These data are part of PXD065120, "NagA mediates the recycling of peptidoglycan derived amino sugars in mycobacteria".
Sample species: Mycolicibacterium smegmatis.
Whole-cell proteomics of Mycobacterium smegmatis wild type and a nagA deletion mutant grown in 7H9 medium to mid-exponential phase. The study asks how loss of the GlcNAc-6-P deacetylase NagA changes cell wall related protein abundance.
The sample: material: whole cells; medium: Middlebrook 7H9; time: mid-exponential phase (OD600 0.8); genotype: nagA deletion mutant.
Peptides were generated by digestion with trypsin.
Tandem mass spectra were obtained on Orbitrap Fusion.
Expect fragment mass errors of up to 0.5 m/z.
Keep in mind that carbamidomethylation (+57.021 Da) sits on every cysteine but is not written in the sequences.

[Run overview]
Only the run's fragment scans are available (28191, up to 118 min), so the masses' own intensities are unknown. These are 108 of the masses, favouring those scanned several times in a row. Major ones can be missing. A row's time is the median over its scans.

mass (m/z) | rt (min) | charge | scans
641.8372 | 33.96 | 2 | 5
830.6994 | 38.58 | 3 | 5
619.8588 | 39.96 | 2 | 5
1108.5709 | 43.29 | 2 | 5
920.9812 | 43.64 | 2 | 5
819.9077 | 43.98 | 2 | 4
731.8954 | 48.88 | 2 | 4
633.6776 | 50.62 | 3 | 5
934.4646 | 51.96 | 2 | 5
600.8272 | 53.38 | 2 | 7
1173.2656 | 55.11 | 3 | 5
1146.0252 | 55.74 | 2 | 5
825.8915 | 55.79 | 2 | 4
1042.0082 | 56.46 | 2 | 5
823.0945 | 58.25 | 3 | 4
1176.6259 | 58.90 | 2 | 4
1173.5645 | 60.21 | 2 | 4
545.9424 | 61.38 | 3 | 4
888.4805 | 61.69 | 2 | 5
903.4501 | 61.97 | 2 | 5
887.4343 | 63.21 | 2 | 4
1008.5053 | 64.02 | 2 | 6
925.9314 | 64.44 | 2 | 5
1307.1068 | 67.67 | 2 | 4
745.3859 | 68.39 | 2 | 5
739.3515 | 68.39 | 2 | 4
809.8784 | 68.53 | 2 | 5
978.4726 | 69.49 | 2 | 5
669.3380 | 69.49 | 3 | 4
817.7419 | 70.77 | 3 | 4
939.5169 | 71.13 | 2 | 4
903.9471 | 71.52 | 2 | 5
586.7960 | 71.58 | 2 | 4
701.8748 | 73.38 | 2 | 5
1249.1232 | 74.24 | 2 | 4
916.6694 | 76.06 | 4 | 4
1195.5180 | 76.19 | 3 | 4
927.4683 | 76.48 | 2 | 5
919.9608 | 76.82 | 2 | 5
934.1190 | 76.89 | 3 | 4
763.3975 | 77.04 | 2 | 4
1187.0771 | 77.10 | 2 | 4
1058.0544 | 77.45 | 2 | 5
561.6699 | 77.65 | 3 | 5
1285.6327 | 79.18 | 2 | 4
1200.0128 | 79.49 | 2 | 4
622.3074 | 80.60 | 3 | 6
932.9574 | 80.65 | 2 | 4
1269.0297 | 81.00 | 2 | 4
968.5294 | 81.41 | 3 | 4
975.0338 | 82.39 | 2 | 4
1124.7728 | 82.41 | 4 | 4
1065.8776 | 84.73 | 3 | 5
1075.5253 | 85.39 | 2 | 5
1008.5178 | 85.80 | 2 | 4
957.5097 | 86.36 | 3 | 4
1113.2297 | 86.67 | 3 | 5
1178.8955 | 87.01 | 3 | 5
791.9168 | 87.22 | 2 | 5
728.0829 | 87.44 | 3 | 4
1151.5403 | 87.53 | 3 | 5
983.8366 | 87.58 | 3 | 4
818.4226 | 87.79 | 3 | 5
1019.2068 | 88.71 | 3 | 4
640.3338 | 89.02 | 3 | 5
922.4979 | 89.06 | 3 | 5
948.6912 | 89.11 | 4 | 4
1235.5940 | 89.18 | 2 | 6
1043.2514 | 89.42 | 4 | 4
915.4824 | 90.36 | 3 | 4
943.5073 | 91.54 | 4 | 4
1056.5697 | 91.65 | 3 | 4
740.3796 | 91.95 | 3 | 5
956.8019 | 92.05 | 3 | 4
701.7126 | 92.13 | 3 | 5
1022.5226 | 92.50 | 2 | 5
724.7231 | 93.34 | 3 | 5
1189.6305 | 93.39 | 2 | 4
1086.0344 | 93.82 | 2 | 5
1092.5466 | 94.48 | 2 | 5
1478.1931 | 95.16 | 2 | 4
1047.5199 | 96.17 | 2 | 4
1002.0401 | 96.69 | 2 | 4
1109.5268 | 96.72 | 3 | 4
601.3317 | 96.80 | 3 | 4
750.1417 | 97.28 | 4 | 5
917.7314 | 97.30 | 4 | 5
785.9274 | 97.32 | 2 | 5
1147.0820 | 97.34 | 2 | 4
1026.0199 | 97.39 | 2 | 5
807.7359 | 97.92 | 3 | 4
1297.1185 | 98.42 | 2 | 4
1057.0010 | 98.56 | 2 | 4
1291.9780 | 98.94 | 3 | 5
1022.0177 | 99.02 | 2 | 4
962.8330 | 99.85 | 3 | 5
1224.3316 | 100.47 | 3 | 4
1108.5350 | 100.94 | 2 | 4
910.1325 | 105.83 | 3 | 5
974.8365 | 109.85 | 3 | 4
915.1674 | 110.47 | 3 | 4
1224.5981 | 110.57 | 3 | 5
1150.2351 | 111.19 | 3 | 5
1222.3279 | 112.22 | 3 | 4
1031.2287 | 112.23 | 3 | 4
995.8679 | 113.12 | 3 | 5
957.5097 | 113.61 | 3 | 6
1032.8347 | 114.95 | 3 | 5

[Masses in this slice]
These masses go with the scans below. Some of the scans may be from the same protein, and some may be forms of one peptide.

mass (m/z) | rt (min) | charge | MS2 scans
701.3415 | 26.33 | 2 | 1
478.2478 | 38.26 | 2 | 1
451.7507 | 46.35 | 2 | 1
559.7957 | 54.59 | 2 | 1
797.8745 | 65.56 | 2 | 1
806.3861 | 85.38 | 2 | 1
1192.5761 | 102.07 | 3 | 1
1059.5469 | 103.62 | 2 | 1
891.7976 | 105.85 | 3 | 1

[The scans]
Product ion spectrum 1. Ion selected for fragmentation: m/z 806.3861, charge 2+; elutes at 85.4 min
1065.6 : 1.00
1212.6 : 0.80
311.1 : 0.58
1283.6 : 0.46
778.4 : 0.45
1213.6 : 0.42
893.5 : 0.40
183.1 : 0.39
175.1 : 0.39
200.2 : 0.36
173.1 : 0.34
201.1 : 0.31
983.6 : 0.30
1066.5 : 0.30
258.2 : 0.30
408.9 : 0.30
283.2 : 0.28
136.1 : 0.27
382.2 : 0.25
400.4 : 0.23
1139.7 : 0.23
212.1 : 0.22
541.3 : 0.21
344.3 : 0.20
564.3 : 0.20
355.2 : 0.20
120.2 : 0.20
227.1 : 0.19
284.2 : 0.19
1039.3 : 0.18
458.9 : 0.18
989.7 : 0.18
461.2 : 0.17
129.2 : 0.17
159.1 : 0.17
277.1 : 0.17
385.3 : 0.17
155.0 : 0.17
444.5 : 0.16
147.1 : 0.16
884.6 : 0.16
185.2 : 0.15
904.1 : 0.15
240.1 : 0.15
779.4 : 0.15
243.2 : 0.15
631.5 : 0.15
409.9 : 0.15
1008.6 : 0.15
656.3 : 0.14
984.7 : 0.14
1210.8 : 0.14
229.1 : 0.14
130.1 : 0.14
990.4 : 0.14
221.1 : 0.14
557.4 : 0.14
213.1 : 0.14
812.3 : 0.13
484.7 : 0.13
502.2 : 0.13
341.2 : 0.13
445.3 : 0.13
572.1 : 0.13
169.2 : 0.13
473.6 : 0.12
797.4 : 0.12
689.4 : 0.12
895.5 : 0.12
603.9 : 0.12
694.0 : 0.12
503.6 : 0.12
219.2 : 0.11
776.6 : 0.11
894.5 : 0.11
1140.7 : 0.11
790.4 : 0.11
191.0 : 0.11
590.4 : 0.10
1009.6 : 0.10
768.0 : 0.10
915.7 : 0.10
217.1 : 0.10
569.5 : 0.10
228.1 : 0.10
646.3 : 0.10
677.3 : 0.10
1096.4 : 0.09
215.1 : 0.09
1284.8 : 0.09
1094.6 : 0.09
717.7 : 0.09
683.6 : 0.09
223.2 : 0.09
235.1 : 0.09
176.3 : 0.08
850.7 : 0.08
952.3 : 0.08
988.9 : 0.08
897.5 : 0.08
Explained peaks:
- 175.1: y1 +R
- 564.3: y4 +FLE
- 677.3: y5 +L
- 778.4: y6 +T
- 893.5: y7 +D
- 1008.6: y8 +D
- 1065.6: y9 +G
- 1212.6: y10 +F
- 1283.6: y11 +A
- 258.2: b3 +EAG
- 183.1: b2-H2O
- 240.1: b3-H2O
- 311.1: b4-H2O
- 382.2: b5-H2O
- 173.1: a2
- 797.4: prec-H2O²⁺
- 120.2: imm F
- 779.4: y6 M+1
- 894.5: y7 M+1
- 1009.6: y8 M+1
- 1066.5: y9 M+1
- 1213.6: y10 M+1
- 1284.8: y11 M+1
Assignment: EAGAAFGDDTLFLER
Posterior probability: 0.99

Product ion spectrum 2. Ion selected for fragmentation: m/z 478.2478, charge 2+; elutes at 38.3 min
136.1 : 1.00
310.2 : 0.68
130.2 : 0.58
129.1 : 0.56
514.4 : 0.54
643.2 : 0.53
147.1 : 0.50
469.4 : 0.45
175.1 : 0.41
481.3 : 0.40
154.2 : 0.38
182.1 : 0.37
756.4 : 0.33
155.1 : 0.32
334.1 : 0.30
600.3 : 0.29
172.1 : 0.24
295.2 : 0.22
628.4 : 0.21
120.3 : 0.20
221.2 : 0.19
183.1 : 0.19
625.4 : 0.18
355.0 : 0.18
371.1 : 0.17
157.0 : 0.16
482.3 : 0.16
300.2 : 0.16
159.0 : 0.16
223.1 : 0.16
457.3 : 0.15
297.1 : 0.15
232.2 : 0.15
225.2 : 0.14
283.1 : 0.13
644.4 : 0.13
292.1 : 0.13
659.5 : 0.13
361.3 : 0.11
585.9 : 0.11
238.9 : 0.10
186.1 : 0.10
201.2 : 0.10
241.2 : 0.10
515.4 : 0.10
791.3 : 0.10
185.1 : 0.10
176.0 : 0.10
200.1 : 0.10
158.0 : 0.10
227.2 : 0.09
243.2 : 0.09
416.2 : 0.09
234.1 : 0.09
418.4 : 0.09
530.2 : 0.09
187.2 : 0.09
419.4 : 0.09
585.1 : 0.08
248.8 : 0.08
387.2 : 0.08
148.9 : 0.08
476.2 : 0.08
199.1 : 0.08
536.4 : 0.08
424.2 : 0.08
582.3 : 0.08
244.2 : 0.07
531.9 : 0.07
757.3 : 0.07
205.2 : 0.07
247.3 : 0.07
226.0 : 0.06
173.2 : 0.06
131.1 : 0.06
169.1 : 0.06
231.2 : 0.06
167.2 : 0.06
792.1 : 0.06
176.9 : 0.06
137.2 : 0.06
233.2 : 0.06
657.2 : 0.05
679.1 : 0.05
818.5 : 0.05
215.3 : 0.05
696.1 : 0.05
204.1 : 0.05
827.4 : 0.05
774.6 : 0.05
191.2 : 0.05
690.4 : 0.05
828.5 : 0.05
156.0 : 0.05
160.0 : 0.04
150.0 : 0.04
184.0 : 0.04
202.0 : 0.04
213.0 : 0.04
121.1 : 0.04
Explained peaks:
- 147.1: y1 +K
- 310.2: y2 +Y
- 457.3: y3 +F
- 514.4: y4 +G
- 643.2: y5 +E
- 756.4: y6 +I
- 827.4: y7 +A
- 200.1: b2 +QA
- 129.1: y1-H2O
- 182.1: b2-H2O
- 295.2: b3-H2O
- 424.2: b4-H2O
- 481.3: b5-H2O
- 628.4: b6-H2O
- 791.3: b7-H2O
- 172.1: a2
- 469.4: prec-H2O²⁺
- 136.1: imm Y
- 515.4: y4 M+1
- 644.4: y5 M+1
- 757.3: y6 M+1
- 792.1: b7-H2O M+1
Assignment: QAIEGFYK
Posterior probability: 0.99

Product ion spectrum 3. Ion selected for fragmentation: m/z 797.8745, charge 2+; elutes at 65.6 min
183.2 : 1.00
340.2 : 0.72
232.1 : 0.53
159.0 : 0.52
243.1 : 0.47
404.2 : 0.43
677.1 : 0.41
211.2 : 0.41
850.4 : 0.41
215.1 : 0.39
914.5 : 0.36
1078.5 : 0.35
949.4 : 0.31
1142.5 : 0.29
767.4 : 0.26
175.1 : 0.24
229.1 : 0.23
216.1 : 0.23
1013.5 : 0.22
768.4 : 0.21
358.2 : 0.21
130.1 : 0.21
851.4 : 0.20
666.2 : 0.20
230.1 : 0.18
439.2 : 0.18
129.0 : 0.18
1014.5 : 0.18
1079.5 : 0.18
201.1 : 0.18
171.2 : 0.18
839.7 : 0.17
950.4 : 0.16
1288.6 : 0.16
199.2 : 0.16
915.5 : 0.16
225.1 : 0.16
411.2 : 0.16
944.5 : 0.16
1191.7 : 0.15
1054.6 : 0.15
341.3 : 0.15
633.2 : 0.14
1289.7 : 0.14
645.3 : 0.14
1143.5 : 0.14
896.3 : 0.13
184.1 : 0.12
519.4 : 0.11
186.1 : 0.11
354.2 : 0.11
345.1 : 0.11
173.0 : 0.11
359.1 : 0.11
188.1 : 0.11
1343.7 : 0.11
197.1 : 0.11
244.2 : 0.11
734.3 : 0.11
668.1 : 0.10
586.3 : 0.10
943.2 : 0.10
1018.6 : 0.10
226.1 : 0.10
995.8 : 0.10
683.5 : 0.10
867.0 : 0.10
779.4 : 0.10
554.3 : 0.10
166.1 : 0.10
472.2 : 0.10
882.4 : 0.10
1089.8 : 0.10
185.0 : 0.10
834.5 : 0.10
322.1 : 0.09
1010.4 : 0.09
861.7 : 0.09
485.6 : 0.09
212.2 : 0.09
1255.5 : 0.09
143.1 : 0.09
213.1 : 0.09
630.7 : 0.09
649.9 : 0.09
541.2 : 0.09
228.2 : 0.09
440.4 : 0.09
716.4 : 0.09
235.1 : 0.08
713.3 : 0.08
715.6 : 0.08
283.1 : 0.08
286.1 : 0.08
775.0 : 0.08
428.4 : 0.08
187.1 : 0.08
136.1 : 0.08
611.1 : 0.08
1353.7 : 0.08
Explained peaks:
- 175.1: y1 +R
- 232.1: y2 +G
- 404.2: y4 +GD
- 666.2: y6 +FD
- 767.4: y7 +T
- 914.5: y8 +M[+15.9949]
- 1013.5: y9 +V
- 1142.5: y10 +E
- 1255.5: y11 +I
- 677.1: y12²⁺ +P
- 243.1: b2 +IE
- 340.2: b3 +P
- 1191.7: b10
- 896.3: y8-H2O
- 225.1: b2-H2O
- 322.1: b3-H2O
- 215.1: a2
- 554.3: a5
- 915.5: y8 M+1
- 1014.5: y9 M+1
- 1143.5: y10 M+1
Assignment: IEPIEVM[+15.9949]TFDGDGR
Posterior probability: 0.99

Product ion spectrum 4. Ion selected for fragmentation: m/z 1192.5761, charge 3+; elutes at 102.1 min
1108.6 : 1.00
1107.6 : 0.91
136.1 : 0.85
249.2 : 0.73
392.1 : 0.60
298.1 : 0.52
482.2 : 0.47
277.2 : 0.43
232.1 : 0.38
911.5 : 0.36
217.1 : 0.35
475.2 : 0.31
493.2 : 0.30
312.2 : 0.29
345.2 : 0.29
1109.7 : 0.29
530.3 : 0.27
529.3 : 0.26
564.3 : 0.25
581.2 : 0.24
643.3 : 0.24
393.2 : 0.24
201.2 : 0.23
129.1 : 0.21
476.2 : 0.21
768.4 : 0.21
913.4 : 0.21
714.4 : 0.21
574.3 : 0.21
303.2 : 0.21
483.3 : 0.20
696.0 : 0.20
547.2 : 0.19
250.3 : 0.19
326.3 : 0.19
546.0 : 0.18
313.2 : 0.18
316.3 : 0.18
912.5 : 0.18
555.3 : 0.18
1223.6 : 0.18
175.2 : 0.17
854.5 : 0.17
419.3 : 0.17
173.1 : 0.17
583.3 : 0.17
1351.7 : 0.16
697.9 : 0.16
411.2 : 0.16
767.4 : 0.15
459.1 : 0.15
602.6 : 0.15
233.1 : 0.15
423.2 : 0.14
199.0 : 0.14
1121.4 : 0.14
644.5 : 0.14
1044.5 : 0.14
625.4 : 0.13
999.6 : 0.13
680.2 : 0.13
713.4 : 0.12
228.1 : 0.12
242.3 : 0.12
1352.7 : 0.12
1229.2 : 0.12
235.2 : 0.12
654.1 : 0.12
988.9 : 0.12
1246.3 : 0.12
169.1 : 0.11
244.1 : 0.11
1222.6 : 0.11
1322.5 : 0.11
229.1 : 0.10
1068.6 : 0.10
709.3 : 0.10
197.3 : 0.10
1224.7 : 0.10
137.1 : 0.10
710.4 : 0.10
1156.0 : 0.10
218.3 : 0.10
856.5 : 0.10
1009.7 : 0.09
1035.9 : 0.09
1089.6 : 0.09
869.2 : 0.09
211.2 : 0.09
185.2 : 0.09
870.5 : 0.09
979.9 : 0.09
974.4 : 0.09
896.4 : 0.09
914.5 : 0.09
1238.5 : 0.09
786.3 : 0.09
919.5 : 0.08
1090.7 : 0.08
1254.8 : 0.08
Explained peaks:
- 175.2: y1 +R
- 232.1: y2 +G
- 345.2: y3 +I
- 173.1: y3²⁺
- 482.2: y4 +H
- 581.2: y5 +V
- 710.4: y6 +E
- 767.4: y7 +G
- 854.5: y8 +S
- 911.5: y9 +G
- 1107.6: y11 +PV
- 1222.6: y12 +D
- 1351.7: y13 +E
- 1044.5: y20²⁺
- 277.2: b2 +YL
- 392.1: b3 +D
- 493.2: b4 +T
- 1089.6: y11-H2O
- 475.2: b4-H2O
- 574.3: b5-H2O
- 249.2: a2
- 564.3: y5-NH3 or a5
- 136.1: imm Y
- 483.3: y4 M+1
- 912.5: y9 M+1
- 1352.7: y13 M+1
Assignment: YLDTVAGGSAADIAALYADDATVEDPVGSGEVHIGR
Posterior probability: 0.99

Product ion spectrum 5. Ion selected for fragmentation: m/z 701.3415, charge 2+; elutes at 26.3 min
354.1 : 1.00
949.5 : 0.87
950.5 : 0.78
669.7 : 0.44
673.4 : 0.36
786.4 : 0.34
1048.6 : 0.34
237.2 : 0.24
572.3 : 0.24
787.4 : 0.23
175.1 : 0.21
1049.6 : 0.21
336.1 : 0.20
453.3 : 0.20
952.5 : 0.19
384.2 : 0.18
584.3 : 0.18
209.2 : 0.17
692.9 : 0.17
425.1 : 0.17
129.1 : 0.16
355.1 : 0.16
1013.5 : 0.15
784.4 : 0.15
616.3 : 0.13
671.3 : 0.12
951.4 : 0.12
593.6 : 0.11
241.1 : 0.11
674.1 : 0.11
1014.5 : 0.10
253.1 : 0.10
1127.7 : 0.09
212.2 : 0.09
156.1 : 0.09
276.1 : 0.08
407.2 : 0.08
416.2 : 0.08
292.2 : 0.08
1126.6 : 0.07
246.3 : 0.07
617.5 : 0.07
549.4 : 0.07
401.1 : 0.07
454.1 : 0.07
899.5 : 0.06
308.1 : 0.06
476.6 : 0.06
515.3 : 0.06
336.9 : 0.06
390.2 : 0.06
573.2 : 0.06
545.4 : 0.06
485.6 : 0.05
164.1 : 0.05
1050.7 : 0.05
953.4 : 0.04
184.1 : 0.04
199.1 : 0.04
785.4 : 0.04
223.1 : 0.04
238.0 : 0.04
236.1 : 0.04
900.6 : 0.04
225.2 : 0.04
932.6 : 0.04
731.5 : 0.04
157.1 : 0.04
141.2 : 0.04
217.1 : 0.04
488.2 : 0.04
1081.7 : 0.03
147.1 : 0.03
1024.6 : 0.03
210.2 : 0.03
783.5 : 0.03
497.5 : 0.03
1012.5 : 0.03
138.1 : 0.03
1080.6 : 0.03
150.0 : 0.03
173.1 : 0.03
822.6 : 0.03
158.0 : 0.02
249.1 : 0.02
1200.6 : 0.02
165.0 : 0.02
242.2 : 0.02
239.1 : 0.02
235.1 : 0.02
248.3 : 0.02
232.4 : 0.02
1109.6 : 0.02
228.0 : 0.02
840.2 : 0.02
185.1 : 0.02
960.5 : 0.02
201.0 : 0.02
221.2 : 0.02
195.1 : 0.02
Explained peaks:
- 175.1: y1 +R
- 515.3: y4 +NPE
- 572.3: y5 +G
- 673.4: y6 +T
- 786.4: y7 +I
- 949.5: y8 +Y
- 1048.6: y9 +V
- 593.6: y10²⁺ +H
- 217.1: b2 +TD
- 354.1: b3 +H
- 453.3: b4 +V
- 616.3: b5 +Y
- 384.2: y3-NH3
- 932.6: y8-NH3
- 584.3: y10-H2O²⁺
- 199.1: b2-H2O
- 336.1: b3-H2O
- 1080.6: b10-H2O
- 355.1: b3 M+1
- 573.2: y5 M+1
- 787.4: y7 M+1
- 1049.6: y9 M+1
Assignment: TDHVYITGNPER
Posterior probability: 0.99

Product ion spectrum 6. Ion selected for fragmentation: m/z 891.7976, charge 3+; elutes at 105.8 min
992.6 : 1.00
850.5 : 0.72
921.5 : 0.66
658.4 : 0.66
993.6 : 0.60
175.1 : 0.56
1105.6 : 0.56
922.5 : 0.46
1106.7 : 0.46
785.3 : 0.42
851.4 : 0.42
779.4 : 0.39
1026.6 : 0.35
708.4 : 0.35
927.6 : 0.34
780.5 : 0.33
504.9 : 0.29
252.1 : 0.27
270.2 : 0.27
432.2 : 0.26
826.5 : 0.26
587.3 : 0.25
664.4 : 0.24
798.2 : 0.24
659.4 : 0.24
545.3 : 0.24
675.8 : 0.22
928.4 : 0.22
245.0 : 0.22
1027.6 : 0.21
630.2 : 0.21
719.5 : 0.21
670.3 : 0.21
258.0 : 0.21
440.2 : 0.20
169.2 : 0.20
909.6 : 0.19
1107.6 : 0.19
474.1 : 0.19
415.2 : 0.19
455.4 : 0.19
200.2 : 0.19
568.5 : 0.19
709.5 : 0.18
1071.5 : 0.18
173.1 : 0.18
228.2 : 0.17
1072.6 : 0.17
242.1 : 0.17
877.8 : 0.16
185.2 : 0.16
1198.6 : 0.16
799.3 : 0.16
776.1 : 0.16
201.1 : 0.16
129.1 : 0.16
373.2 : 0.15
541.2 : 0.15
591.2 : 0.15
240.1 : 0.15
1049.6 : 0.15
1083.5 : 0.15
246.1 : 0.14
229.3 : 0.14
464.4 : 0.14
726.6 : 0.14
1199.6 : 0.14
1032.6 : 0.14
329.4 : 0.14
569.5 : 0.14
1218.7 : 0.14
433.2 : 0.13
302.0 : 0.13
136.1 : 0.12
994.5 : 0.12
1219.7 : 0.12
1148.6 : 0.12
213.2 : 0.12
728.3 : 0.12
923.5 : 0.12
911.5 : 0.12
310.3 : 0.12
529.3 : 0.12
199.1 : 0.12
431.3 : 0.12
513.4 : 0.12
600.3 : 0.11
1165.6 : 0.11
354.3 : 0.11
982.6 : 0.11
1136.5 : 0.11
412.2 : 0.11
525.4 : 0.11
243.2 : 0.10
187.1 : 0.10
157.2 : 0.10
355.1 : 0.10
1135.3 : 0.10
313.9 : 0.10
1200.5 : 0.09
Explained peaks:
- 175.1: y1 +R
- 246.1: y2 +A
- 432.2: y3 +W
- 545.3: y4 +L
- 708.4: y5 +Y
- 779.4: y6 +A
- 850.5: y7 +A
- 921.5: y8 +A
- 992.6: y9 +A
- 1105.6: y10 +I
- 1218.7: y11 +L
- 440.2: b4
- 587.3: b5 +F
- 658.4: b6 +A
- 826.5: b8 +PA
- 927.6: b9 +T
- 464.4: b9²⁺
- 1026.6: b10 +V
- 1083.5: b11 +G
- 1198.6: b12 +D
- 664.4: b13²⁺ +E
- 728.3: b14²⁺ +Q
- 785.3: b15²⁺ +L
- 415.2: y3-NH3
- 129.1: a1
- 200.2: a2
- 412.2: a4
- 228.2: b2 or y2-H2O
- 136.1: imm Y
- 659.4: b6 M+1
- 709.5: y5 M+1
- 851.4: y7 M+1
- 922.5: y8 M+1
- 928.4: b9 M+1
- 993.6: y9 M+1
- 1027.6: b10 M+1
- 1106.7: y10 M+1
- 1199.6: b12 M+1
- 1219.7: y11 M+1
Assignment: RAPDFAPATVGDEQLIAAAAYLWAR
Posterior probability: 0.99

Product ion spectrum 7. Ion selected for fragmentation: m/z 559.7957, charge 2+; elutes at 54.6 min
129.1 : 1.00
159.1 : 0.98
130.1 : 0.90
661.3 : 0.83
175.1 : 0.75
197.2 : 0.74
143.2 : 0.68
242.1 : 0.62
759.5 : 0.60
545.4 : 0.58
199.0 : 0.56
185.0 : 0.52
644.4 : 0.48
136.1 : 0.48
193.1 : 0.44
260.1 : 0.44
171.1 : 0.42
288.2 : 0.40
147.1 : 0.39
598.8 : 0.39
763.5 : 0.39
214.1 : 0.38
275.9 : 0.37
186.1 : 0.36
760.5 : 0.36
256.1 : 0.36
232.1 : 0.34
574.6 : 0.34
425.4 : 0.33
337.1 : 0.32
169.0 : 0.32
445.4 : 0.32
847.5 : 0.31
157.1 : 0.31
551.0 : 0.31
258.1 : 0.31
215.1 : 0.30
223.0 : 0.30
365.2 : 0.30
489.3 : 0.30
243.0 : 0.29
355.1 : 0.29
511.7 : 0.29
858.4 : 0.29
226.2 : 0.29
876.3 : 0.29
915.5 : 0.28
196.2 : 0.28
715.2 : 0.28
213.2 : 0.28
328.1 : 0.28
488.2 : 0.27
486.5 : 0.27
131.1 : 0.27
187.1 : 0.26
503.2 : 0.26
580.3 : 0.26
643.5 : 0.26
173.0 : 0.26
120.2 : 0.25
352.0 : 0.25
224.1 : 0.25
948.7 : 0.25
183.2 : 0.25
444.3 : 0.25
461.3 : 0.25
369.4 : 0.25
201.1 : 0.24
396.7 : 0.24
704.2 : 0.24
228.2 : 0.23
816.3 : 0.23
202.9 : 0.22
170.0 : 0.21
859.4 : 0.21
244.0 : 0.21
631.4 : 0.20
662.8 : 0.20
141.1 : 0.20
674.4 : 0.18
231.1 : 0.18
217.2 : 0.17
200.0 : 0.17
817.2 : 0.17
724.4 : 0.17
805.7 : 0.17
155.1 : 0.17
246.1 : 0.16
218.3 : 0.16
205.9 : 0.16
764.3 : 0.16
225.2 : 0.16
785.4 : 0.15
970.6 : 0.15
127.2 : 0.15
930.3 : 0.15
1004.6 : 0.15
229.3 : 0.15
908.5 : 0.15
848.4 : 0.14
Explained peaks:
- 147.1: y1 +K
- 545.4: y5
- 644.4: y6 +V
- 574.6: b5
- 226.2: y2-H2O
- 858.4: b8-NH3
- 551.0: prec-H2O²⁺
- 120.2: imm F
Assignment: QFAKVADDPK
Posterior probability: 0.30
Not ruled out: GLTWTIEGNK, probability 0.25
More than one sequence is compatible with the scan.

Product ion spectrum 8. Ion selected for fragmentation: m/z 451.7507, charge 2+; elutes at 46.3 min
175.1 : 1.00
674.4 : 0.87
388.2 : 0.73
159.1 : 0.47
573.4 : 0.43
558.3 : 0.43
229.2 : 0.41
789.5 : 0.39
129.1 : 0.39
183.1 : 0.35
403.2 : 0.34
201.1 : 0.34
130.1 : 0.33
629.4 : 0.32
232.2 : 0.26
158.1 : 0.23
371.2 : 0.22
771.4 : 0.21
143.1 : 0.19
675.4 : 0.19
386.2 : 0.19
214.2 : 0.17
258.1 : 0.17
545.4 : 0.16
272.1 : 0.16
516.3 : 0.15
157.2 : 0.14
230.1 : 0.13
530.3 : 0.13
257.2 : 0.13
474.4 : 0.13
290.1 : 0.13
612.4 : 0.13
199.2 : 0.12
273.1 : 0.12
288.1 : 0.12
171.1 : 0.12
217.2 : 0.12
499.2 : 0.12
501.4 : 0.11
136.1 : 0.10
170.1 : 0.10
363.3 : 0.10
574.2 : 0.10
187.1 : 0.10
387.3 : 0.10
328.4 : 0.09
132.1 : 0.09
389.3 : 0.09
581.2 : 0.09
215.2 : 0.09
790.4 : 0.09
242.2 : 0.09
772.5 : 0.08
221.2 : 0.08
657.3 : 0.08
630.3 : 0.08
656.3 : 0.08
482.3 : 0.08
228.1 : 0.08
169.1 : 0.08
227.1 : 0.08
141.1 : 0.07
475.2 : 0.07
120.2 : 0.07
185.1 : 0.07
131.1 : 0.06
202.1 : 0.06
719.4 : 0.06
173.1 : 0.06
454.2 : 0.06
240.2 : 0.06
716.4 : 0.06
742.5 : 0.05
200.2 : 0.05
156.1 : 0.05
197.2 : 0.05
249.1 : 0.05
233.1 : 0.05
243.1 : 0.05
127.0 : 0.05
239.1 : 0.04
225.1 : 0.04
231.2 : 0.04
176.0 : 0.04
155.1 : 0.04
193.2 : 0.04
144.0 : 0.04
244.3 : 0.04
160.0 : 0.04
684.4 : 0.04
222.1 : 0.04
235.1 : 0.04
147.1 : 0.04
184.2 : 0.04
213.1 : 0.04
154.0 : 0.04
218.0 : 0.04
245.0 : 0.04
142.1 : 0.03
Explained peaks:
- 175.1: y1 +R
- 290.1: y2 +D
- 403.2: y3 +L
- 516.3: y4 +L
- 573.4: y5 +G
- 674.4: y6 +T
- 789.5: y7 +D
- 229.2: b2 +LD
- 158.1: y1-NH3
- 272.1: y2-H2O
- 771.4: y7-H2O
- 482.3: b5-H2O
- 201.1: a2
- 386.2: y3-NH3 or y7-H2O²⁺
- 574.2: y5 M+1
- 675.4: y6 M+1
- 790.4: y7 M+1
Assignment: LDTGLLDR
Posterior probability: 0.99

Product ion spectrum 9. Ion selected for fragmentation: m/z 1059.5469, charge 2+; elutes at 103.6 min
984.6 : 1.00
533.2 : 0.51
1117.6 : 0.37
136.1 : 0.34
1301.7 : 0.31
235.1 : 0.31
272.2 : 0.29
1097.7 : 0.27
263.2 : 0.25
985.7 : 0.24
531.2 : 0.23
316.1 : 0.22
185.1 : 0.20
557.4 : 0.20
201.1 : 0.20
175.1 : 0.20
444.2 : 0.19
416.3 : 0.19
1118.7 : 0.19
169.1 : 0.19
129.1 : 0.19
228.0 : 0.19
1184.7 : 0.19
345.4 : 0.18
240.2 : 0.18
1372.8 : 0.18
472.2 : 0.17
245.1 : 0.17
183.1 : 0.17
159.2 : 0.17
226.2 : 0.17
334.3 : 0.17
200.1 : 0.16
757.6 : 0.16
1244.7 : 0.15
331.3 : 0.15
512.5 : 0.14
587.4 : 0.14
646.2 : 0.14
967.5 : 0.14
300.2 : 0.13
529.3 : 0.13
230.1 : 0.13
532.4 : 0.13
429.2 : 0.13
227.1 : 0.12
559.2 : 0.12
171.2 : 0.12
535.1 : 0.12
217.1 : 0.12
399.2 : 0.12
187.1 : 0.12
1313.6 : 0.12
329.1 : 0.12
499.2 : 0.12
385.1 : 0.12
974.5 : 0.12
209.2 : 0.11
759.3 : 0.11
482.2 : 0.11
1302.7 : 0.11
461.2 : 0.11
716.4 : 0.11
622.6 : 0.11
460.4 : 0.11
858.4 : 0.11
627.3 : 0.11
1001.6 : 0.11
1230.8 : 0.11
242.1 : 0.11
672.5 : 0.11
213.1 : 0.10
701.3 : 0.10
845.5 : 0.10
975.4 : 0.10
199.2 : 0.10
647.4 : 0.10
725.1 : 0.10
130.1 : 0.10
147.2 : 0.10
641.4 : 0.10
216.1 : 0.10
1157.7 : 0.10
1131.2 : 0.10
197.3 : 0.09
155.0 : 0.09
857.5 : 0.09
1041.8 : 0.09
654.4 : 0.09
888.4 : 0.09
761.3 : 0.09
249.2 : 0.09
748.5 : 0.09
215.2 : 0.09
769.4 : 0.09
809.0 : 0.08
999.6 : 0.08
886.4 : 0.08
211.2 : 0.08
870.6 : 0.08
Explained peaks:
- 175.1: y1 +R
- 557.4: y5
- 672.5: y6 +D
- 984.6: y10
- 1097.7: y11 +L
- 1244.7: y12 +F
- 1301.7: y13 +G
- 1372.8: y14 +A
- 263.2: b2 +VY
- 334.3: b3 +A
- 654.4: y6-H2O
- 967.5: y10-NH3
- 245.1: b2-H2O
- 316.1: b3-H2O
- 235.1: a2
- 136.1: imm Y
- 985.7: y10 M+1
- 1302.7: y13 M+1
Assignment: VYAEDPAAGFLPTGGDVLGLR
Posterior probability: 0.99

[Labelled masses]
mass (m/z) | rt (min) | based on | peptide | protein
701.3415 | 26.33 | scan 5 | TDHVYITGNPER | biotin carboxylase (A0R1D8)
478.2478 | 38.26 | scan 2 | QAIEGFYK | Steroid Delta-isomerase (I7GF19)
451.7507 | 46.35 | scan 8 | LDTGLLDR | biotin carboxylase (A0R1D8)
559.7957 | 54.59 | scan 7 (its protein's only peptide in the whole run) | QFAKVADDPK (only a guess) | DEAD/DEAH box helicase (I7FNN3), if the peptide is right (rests on one peptide)
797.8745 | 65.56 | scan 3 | IEPIEVM[+15.9949]TFDGDGR | Steroid Delta-isomerase (I7GF19)
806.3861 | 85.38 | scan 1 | EAGAAFGDDTLFLER | biotin carboxylase (A0R1D8)
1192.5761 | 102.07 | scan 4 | YLDTVAGGSAADIAALYADDATVEDPVGSGEVHIGR | Steroid Delta-isomerase (I7GF19)
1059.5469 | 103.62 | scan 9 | VYAEDPAAGFLPTGGDVLGLR | biotin carboxylase (A0R1D8)
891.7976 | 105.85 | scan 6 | RAPDFAPATVGDEQLIAAAAYLWAR | biotin carboxylase (A0R1D8)

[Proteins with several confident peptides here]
- Scans 1, 5, 6, 8 and 9: 5 peptides of biotin carboxylase (MSMEG_4716, A0R1D8). These scans cover residues 193-207, 347-367, 444-476 and 510-521 of its 669 residues.
- Scans 2, 3 and 4: 3 peptides of Steroid Delta-isomerase (MSMEI_5120, I7GF19). These scans cover residues 15-58 and 95-108 of its 124 residues.